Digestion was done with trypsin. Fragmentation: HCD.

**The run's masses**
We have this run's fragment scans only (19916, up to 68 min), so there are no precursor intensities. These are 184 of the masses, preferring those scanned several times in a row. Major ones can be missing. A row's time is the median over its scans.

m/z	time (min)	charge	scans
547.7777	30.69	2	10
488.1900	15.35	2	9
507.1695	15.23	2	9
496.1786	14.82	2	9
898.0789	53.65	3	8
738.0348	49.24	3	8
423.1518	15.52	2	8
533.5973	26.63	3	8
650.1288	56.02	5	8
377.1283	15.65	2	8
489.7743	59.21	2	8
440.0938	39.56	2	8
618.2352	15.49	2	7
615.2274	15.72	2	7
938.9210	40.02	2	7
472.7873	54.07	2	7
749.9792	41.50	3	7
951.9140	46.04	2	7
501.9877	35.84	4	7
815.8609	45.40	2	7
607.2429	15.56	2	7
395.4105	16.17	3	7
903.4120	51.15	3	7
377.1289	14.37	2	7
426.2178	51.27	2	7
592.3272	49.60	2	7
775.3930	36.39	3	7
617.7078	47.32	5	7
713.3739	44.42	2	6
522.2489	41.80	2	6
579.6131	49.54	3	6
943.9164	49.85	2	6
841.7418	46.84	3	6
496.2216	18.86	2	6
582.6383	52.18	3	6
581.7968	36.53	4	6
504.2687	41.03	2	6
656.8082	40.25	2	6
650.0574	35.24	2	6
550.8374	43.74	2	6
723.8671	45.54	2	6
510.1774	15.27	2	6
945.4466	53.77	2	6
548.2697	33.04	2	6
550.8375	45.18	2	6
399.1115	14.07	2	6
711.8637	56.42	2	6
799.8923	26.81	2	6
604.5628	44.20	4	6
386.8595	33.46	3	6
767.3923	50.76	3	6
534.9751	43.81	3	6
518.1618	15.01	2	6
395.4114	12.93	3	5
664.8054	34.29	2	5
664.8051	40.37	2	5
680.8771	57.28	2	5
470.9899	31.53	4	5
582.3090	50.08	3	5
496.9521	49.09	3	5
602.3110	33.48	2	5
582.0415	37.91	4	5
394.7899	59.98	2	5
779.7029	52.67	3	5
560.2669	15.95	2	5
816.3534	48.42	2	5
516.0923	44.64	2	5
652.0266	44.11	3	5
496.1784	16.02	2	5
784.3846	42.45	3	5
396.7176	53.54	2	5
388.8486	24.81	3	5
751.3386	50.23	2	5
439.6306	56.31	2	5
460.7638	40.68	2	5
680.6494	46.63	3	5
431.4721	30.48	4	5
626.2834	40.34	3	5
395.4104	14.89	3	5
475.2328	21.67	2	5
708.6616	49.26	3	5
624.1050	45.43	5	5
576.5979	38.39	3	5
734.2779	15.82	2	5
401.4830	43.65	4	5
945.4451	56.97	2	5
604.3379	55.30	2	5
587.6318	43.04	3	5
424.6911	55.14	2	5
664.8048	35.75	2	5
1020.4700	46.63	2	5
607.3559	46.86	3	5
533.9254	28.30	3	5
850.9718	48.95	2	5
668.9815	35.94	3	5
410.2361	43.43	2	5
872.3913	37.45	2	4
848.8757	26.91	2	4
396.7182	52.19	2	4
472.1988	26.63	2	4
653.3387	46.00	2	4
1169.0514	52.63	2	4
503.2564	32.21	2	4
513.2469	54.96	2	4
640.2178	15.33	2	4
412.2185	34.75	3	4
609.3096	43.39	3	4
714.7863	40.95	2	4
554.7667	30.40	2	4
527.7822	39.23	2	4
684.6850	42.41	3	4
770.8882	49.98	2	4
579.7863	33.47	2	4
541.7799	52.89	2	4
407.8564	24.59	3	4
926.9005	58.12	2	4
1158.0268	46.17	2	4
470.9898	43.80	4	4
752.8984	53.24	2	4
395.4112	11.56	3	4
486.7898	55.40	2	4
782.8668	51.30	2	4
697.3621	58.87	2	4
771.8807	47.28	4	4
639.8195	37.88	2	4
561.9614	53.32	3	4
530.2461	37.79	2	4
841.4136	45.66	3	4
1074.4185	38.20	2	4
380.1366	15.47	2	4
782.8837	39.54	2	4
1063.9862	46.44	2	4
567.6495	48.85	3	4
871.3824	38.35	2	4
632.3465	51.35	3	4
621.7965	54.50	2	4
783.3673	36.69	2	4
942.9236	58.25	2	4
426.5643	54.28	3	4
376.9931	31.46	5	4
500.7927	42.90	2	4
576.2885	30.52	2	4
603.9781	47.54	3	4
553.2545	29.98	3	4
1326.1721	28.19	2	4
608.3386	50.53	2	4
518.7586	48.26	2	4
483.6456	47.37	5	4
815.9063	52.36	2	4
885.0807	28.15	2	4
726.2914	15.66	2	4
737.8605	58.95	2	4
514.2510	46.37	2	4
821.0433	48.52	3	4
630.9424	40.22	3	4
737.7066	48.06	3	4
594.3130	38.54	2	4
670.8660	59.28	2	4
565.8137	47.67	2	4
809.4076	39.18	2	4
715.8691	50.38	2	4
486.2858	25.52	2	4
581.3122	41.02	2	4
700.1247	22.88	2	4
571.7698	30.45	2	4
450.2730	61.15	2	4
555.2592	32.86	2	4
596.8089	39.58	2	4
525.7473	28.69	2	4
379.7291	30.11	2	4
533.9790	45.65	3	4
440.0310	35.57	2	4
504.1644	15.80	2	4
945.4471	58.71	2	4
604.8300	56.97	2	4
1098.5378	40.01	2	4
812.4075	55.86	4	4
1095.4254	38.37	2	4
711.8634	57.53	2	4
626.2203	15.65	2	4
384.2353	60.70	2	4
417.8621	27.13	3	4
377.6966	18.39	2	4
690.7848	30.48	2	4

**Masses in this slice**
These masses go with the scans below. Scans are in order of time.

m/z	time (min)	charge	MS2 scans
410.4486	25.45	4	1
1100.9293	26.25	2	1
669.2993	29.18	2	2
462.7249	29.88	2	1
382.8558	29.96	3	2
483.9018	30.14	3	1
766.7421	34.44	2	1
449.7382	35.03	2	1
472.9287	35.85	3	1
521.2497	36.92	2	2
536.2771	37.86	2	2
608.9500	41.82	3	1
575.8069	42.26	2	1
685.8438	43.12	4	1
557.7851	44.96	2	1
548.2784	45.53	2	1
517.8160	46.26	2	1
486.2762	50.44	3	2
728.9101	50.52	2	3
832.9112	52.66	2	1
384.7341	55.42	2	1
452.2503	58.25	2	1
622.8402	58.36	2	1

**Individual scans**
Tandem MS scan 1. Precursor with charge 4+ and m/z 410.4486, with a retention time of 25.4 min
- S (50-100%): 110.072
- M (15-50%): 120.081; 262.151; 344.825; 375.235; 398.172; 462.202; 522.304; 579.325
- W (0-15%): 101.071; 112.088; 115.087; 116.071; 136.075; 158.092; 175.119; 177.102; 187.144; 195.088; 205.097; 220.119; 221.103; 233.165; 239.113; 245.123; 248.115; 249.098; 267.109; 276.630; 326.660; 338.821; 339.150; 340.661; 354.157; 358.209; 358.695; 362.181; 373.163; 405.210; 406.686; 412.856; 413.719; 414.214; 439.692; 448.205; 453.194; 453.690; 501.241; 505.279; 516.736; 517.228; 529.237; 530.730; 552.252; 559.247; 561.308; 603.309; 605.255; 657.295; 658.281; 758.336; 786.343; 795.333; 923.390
Putative peptide: HEERQDQHGFISR, 0.99
Fragment assignments: {"175.119": "y1", "262.151": "y2", "375.235": "y3", "522.304": "y4", "579.325": "y5", "358.695": "y6++", "501.241": "y12+++", "267.109": "b2", "552.252": "b4", "276.630": "b4++", "340.661": "b5++", "795.333": "b6", "398.172": "b6++", "923.390": "b7", "462.202": "b7++", "530.730": "b8++", "354.157": "b8+++", "559.247": "b9++", "373.163": "b9+++", "158.092": "y1-NH3", "245.123": "y2-NH3", "358.209": "y3-NH3", "505.279": "y4-NH3", "413.719": "y7-H2O++", "414.214": "y7-NH3++", "249.098": "b2-H2O", "453.194": "b7-H2O++", "453.690": "b7-NH3++", "239.113": "a2", "177.102": "GF-CO internal", "195.088": "HG internal", "205.097": "GF internal", "529.237": "ERQD internal", "101.071": "imm. Q", "110.072": "imm. H", "112.088": "imm. R-NH3", "120.081": "imm. F"}

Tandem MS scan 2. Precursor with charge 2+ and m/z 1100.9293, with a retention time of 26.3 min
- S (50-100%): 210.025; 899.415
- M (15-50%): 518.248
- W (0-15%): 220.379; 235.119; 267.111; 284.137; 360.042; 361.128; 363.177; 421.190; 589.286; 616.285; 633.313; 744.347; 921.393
Putative peptide: none found

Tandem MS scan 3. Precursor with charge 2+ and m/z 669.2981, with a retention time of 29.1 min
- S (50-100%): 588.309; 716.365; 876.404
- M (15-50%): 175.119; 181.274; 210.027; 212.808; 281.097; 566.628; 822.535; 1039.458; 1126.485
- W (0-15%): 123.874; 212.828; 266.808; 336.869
Putative peptide: GGPSYC(+57.02)GAPTSQR, 0.99
Fragment assignments: {"175.119": "y1", "588.309": "y5", "716.365": "y7", "876.404": "y8", "1039.458": "y9", "1126.485": "y10"}

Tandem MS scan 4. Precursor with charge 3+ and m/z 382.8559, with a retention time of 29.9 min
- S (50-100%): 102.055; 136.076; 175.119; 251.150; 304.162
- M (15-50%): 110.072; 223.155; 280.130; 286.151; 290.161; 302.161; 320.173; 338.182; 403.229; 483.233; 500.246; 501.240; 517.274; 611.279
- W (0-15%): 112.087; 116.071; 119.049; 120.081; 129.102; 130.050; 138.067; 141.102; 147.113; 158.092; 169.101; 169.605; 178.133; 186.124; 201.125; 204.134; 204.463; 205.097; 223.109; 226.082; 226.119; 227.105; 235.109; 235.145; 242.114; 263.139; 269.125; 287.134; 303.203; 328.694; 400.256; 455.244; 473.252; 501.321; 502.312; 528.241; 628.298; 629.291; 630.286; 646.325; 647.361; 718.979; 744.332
Putative peptide: HLSYENVER, 0.99
Fragment assignments: {"175.119": "y1", "304.162": "y2", "403.229": "y3", "517.274": "y4", "251.150": "b2", "338.182": "b3", "501.240": "b4", "630.286": "b5", "744.332": "b6", "158.092": "y1-NH3", "286.151": "y2-H2O", "287.134": "y2-NH3", "500.246": "y4-NH3", "629.291": "y5-NH3", "320.173": "b3-H2O", "483.233": "b4-H2O", "223.155": "a2", "473.252": "a4", "201.125": "LS internal", "102.055": "imm. E", "110.072": "imm. H", "112.087": "imm. R-NH3", "136.076": "imm. Y"}

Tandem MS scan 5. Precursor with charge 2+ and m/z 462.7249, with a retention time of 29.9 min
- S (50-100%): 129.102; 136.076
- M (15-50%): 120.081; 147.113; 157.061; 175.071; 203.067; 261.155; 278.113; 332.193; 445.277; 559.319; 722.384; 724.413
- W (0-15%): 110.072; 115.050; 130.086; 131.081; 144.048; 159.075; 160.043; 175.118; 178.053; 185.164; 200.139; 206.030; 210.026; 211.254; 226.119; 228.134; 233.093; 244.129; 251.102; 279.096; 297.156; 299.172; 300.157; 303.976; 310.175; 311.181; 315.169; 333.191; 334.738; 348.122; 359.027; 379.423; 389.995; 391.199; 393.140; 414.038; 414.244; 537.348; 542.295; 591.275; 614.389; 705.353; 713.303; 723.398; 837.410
Putative peptide: SDYNLANK, 0.99
Fragment assignments: {"147.113": "y1", "261.155": "y2", "332.193": "y3", "445.277": "y4", "559.319": "y5", "722.384": "y6", "837.410": "y7", "203.067": "b2", "129.102": "y1-H2O", "130.086": "y1-NH3", "244.129": "y2-NH3", "315.169": "y3-NH3", "542.295": "y5-NH3", "705.353": "y6-NH3", "348.122": "b3-H2O", "175.071": "a2", "200.139": "NL-CO internal", "228.134": "NL internal", "251.102": "DY-CO internal", "278.113": "YN internal", "279.096": "DY internal", "299.172": "NLA internal", "391.199": "YNL internal", "393.140": "DYN internal", "136.076": "imm. Y"}

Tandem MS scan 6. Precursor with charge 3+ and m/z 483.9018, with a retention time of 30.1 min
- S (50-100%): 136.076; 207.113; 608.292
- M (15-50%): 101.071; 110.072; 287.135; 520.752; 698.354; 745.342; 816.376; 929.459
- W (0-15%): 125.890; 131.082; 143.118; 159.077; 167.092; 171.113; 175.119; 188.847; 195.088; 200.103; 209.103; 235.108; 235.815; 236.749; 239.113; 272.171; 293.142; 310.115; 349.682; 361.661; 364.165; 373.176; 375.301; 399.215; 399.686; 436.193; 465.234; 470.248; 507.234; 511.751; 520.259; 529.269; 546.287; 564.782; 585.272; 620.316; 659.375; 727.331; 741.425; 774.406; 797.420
Putative peptide: AYSAQLAHTATC(+57.02)R, 0.99
Fragment assignments: {"175.119": "y1", "436.193": "y3", "507.234": "y4", "745.342": "y6", "373.176": "y6++", "816.376": "y7", "929.459": "y8", "465.234": "y8++", "529.269": "y9++", "564.782": "y10++", "235.108": "b2", "727.331": "y6-H2O", "364.165": "y6-H2O++", "399.686": "y7-H2O++", "520.259": "y9-H2O++", "520.752": "y9-NH3++", "207.113": "a2", "131.082": "SA-CO internal", "159.077": "SA internal", "200.103": "AQ internal", "209.103": "AH internal", "239.113": "HT internal", "287.135": "SAQ internal", "101.071": "imm. Q", "110.072": "imm. H", "136.076": "imm. Y"}

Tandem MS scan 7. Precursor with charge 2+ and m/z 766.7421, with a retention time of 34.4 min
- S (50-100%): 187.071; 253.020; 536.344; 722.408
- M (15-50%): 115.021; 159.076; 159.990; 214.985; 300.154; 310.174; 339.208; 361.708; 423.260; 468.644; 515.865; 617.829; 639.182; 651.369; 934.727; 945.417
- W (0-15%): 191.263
Putative peptide: no reliable match

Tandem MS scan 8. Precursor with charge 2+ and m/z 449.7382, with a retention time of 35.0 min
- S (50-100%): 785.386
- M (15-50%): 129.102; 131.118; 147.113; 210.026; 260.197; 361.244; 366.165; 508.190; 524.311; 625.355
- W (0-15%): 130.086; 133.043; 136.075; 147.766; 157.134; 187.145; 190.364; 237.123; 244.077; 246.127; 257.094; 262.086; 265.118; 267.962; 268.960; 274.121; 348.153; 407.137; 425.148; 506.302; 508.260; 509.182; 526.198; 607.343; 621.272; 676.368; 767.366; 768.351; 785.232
Putative peptide: IC(+57.02)TYTLK, 0.99
Fragment assignments: {"147.113": "y1", "260.197": "y2", "361.244": "y3", "524.311": "y4", "625.355": "y5", "785.386": "y6", "274.121": "b2", "129.102": "y1-H2O", "130.086": "y1-NH3", "506.302": "y4-H2O", "607.343": "y5-H2O", "621.272": "b5-H2O", "246.127": "a2", "237.123": "TY-CO internal", "244.077": "C(+57.02)T-H2O internal", "262.086": "C(+57.02)T internal", "265.118": "TY internal", "348.153": "TYT-H2O internal", "366.165": "TYT internal", "407.137": "C(+57.02)TY-H2O internal", "425.148": "C(+57.02)TY internal", "526.198": "C(+57.02)TYT internal", "133.043": "imm. C(cam)", "136.075": "imm. Y"}

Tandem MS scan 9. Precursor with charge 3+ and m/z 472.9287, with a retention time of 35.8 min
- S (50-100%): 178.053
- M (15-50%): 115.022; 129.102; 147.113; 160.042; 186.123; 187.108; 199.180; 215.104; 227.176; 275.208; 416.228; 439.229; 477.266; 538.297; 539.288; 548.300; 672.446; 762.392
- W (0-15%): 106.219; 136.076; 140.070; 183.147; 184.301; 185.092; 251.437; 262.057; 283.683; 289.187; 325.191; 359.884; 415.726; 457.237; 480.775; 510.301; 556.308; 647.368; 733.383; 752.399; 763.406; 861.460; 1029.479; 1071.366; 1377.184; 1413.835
Putative peptide: QTLNVVDVASDKK, 0.99
Fragment assignments: {"147.113": "y1", "275.208": "y2", "477.266": "y4", "548.300": "y5", "647.368": "y6", "762.392": "y7", "861.460": "y8", "480.775": "y9++", "457.237": "b4", "556.308": "b5", "129.102": "y1-H2O", "187.108": "y3-NH3++", "325.191": "b3-H2O", "439.229": "b4-H2O", "538.297": "b5-H2O", "539.288": "b5-NH3", "752.399": "b7-H2O"}

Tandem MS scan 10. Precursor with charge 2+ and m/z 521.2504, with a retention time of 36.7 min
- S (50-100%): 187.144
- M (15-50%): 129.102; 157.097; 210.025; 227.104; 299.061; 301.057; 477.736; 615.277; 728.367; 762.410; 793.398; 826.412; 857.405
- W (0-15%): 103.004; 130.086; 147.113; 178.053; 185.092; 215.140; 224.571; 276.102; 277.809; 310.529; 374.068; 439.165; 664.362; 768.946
Putative peptide: SPELSM(+15.99)FSK, 0.99
Fragment assignments: {"147.113": "y1", "615.277": "y5", "728.367": "y6", "857.405": "y7", "477.736": "y8++", "185.092": "b2", "129.102": "y1-H2O", "130.086": "y1-NH3", "157.097": "a2"}

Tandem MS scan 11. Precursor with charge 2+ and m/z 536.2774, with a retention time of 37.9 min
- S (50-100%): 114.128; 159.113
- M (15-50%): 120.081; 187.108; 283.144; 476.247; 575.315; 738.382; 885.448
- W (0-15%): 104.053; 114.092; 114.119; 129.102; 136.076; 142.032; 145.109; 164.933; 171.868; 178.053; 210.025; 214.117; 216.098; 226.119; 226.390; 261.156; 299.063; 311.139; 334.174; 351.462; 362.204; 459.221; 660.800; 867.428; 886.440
Putative peptide: SVFYVNTNK, 0.99
Fragment assignments: {"261.156": "y2", "362.204": "y3", "476.247": "y4", "575.315": "y5", "738.382": "y6", "885.448": "y7", "187.108": "b2", "334.174": "b3", "129.102": "y1-H2O", "459.221": "y4-NH3", "867.428": "y7-H2O", "159.113": "a2", "214.117": "VN internal", "216.098": "NT internal", "283.144": "FY-CO internal", "311.139": "FY internal", "120.081": "imm. F", "136.076": "imm. Y"}

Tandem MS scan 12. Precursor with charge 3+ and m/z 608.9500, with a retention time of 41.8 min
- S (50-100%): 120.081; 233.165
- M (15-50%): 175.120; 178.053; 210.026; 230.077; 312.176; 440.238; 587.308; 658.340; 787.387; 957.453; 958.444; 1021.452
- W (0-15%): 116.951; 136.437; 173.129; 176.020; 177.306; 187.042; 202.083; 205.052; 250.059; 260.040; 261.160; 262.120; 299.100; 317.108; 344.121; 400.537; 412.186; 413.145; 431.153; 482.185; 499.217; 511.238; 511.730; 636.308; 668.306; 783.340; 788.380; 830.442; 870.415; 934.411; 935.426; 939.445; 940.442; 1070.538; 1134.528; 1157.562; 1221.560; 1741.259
Putative peptide: IFNDNSLSM(+15.99)EAFQHR, 0.99
Fragment assignments: {"175.120": "y1", "312.176": "y2", "440.238": "y3", "587.308": "y4", "658.340": "y5", "787.387": "y6", "934.411": "y7", "1021.452": "y8", "511.238": "y8++", "1134.528": "y9", "1221.560": "y10", "668.306": "y11++", "261.160": "b2", "870.415": "y7-CH4SO", "957.453": "y8-CH4SO", "1070.538": "y9-CH4SO", "1157.562": "y10-CH4SO", "636.308": "y11-CH4SO++", "233.165": "a2", "202.083": "NS internal", "230.077": "ND internal", "262.120": "FN internal", "299.100": "DNS-H2O internal", "317.108": "DNS internal", "344.121": "NDN internal", "431.153": "NDNS internal", "120.081": "imm. F"}

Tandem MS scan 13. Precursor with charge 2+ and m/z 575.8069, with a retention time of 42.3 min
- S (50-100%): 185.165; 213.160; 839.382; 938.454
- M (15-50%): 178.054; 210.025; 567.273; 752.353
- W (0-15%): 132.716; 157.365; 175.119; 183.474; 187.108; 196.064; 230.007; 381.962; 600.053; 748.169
Putative peptide: VLVSGQFNMR, 0.99
Fragment assignments: {"175.119": "y1", "567.273": "y4", "752.353": "y6", "839.382": "y7", "938.454": "y8", "213.160": "b2", "185.165": "a2", "187.108": "VS internal"}

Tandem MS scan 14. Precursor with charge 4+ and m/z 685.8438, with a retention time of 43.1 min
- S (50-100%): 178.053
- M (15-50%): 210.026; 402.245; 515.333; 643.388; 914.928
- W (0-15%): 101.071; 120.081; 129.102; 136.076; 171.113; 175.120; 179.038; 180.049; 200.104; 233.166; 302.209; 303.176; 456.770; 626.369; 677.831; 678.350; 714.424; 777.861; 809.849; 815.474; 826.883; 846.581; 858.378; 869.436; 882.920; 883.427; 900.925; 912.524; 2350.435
Putative peptide: KM(+15.99)AQQYYLM(+15.99)YHEPIPTAQLVQR, 0.99
Fragment assignments: {"175.120": "y1", "303.176": "y2", "402.245": "y3", "515.333": "y4", "643.388": "y5", "714.424": "y6", "815.474": "y7", "912.524": "y8", "456.770": "y8++", "809.849": "b12++", "858.378": "b13++", "914.928": "b14++", "101.071": "imm. Q", "136.076": "imm. Y"}

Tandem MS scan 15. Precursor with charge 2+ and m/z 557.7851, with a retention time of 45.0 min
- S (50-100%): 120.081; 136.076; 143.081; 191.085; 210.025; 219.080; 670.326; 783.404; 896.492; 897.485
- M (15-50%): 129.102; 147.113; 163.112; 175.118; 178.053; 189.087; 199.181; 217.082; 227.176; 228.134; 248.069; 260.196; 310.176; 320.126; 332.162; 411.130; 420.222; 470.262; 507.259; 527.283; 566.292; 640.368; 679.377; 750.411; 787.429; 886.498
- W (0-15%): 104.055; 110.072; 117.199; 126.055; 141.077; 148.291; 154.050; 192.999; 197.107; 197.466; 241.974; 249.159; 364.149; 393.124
Putative peptide: SMIIYSC(+57.02)LK, 0.99
Fragment assignments: {"147.113": "y1", "260.196": "y2", "420.222": "y3", "507.259": "y4", "670.326": "y5", "783.404": "y6", "896.492": "y7", "219.080": "b2", "332.162": "b3", "129.102": "y1-H2O", "191.085": "a2", "393.124": "YSC(+57.02)-H2O internal", "411.130": "YSC(+57.02) internal", "104.055": "imm. M", "136.076": "imm. Y"}

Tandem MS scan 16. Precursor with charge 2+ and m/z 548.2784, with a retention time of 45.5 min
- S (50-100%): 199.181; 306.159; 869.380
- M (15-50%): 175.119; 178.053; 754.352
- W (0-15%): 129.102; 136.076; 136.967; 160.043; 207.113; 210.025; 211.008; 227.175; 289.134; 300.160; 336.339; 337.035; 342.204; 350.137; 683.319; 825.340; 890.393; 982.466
Putative peptide: LIDAYVDMR, 0.99
Fragment assignments: {"175.119": "y1", "306.159": "y2", "683.319": "y5", "754.352": "y6", "869.380": "y7", "982.466": "y8", "227.175": "b2", "342.204": "b3", "289.134": "y2-NH3", "199.181": "a2", "350.137": "DAY internal", "136.076": "imm. Y"}

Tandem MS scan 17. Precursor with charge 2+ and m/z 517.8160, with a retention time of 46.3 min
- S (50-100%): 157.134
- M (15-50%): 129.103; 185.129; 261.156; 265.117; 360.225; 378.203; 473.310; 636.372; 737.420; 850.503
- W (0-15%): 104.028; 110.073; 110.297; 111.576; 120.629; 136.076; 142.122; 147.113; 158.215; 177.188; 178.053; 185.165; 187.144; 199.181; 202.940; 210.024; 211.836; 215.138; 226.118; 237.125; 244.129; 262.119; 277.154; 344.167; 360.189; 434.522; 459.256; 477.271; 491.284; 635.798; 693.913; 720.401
Putative peptide: AIITYLVNK, 0.99
Fragment assignments: {"147.113": "y1", "261.156": "y2", "360.225": "y3", "473.310": "y4", "636.372": "y5", "737.420": "y6", "850.503": "y7", "185.129": "b2", "129.103": "y1-H2O", "244.129": "y2-NH3", "157.134": "a2", "187.144": "IT-CO internal", "215.138": "IT internal", "237.125": "TY-CO internal", "265.117": "TY internal", "277.154": "YL internal", "378.203": "ITY internal", "477.271": "TYLV internal", "491.284": "IITY internal", "136.076": "imm. Y"}

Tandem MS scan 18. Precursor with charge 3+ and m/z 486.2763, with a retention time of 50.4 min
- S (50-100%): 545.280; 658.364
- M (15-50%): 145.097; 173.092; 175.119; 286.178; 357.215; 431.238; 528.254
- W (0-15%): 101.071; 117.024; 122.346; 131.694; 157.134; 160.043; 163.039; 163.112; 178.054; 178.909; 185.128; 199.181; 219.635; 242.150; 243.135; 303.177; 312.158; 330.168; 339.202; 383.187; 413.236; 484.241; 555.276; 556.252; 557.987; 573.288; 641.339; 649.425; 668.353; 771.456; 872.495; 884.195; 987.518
Putative peptide: TALAIDTIINQQR, 0.99
Fragment assignments: {"175.119": "y1", "303.177": "y2", "431.238": "y3", "545.280": "y4", "658.364": "y5", "771.456": "y6", "872.495": "y7", "987.518": "y8", "173.092": "b2", "286.178": "b3", "357.215": "b4", "528.254": "y4-NH3", "641.339": "y5-NH3", "339.202": "b4-H2O", "668.353": "b7-H2O", "145.097": "a2", "157.134": "AL-CO internal", "185.128": "AL internal", "312.158": "IDT-H2O internal", "330.168": "IDT internal", "101.071": "imm. Q"}

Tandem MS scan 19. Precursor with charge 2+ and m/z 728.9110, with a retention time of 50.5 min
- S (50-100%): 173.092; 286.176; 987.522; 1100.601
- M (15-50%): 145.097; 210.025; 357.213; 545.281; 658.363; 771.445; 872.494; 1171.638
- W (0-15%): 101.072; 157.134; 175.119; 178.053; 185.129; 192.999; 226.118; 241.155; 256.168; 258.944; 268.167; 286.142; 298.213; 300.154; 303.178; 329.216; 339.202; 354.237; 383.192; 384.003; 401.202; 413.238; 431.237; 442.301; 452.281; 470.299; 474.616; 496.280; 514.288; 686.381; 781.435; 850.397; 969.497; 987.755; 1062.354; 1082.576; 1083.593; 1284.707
Same neutral mass as scan 18, at another charge and at about the same time. Shared peaks include scan 18's y1, y2, y3, y4, y5, y6, y7 and y8.
Putative peptide: TALAIDTIINQQR, 0.99
Fragment assignments: {"175.119": "y1", "303.178": "y2", "431.237": "y3", "545.281": "y4", "658.363": "y5", "771.445": "y6", "872.494": "y7", "987.522": "y8", "1100.601": "y9", "1171.638": "y10", "173.092": "b2", "286.176": "b3", "357.213": "b4", "470.299": "b5", "686.381": "b7", "1083.593": "y9-NH3", "268.167": "b3-H2O", "339.202": "b4-H2O", "452.281": "b5-H2O", "145.097": "a2", "329.216": "a4", "442.301": "a5", "157.134": "AL-CO internal", "185.129": "AL internal", "256.168": "ALA internal", "298.213": "LAI internal", "300.154": "AID internal", "401.202": "AIDT internal", "413.238": "LAID internal", "101.072": "imm. Q"}

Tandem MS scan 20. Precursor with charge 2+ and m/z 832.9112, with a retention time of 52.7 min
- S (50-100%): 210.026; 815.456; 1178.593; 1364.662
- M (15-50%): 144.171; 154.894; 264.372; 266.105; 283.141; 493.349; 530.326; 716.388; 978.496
Putative peptide: NSVGEEAYVADELLR, 0.90
Fragment assignments: {"530.326": "y4", "716.388": "y6", "815.456": "y7", "1178.593": "y10", "1364.662": "y12", "283.141": "b3-H2O"}

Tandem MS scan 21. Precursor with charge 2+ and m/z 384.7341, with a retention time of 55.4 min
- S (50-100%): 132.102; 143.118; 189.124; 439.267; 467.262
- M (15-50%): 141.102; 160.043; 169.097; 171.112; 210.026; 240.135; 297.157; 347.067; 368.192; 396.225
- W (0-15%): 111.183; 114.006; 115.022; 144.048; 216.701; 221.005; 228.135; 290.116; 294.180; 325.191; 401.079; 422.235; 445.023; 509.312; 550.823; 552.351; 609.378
Putative peptide: APAAGVLGL, 0.99
Fragment assignments: {"132.102": "y1", "189.124": "y2", "169.097": "b2", "240.135": "b3", "368.192": "b5", "467.262": "b6", "171.112": "y2-H2O", "141.102": "a2", "439.267": "a6", "228.135": "AGV internal", "297.157": "PAAG internal", "396.225": "PAAGV internal", "509.312": "PAAGVL internal"}

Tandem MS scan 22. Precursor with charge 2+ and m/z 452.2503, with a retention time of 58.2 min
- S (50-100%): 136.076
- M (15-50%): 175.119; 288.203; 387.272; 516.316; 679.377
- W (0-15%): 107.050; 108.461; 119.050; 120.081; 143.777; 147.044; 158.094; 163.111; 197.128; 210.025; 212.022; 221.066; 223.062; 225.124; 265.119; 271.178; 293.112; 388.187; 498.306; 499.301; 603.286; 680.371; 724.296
Putative peptide: (-17.03)-QLYEVLR, 0.99
Fragment assignments: {"175.119": "y1", "288.203": "y2", "387.272": "y3", "516.316": "y4", "679.377": "y5", "225.124": "b2", "388.187": "b3", "158.094": "y1-NH3", "271.178": "y2-NH3", "498.306": "y4-H2O", "197.128": "a2", "265.119": "YE-CO internal", "293.112": "YE internal", "136.076": "imm. Y"}

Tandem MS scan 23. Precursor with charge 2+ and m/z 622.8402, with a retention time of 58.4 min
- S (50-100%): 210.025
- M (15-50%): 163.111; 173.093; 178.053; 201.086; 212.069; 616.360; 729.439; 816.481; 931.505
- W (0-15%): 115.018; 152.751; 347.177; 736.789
Putative peptide: EALDSLENLLK, 0.99
Fragment assignments: {"616.360": "y5", "729.439": "y6", "816.481": "y7", "931.505": "y8", "201.086": "b2", "173.093": "a2"}

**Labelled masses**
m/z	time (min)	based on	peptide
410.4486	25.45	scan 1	HEERQDQHGFISR
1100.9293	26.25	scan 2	unlabelled
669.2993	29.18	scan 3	GGPSYC(+57.02)GAPTSQR
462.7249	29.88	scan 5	SDYNLANK
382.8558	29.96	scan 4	HLSYENVER
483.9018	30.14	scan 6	AYSAQLAHTATC(+57.02)R
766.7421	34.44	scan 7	unlabelled
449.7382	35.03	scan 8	IC(+57.02)TYTLK
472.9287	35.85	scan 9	QTLNVVDVASDKK
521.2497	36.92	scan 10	SPELSM(+15.99)FSK
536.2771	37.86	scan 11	SVFYVNTNK
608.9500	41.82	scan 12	IFNDNSLSM(+15.99)EAFQHR
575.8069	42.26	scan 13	VLVSGQFNMR
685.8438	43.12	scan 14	KM(+15.99)AQQYYLM(+15.99)YHEPIPTAQLVQR
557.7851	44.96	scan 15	SMIIYSC(+57.02)LK
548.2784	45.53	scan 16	LIDAYVDMR
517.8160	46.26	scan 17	AIITYLVNK
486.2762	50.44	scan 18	TALAIDTIINQQR
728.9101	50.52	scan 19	TALAIDTIINQQR
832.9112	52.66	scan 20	NSVGEEAYVADELLR
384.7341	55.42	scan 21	APAAGVLGL
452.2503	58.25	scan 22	(-17.03)-QLYEVLR
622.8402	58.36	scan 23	EALDSLENLLK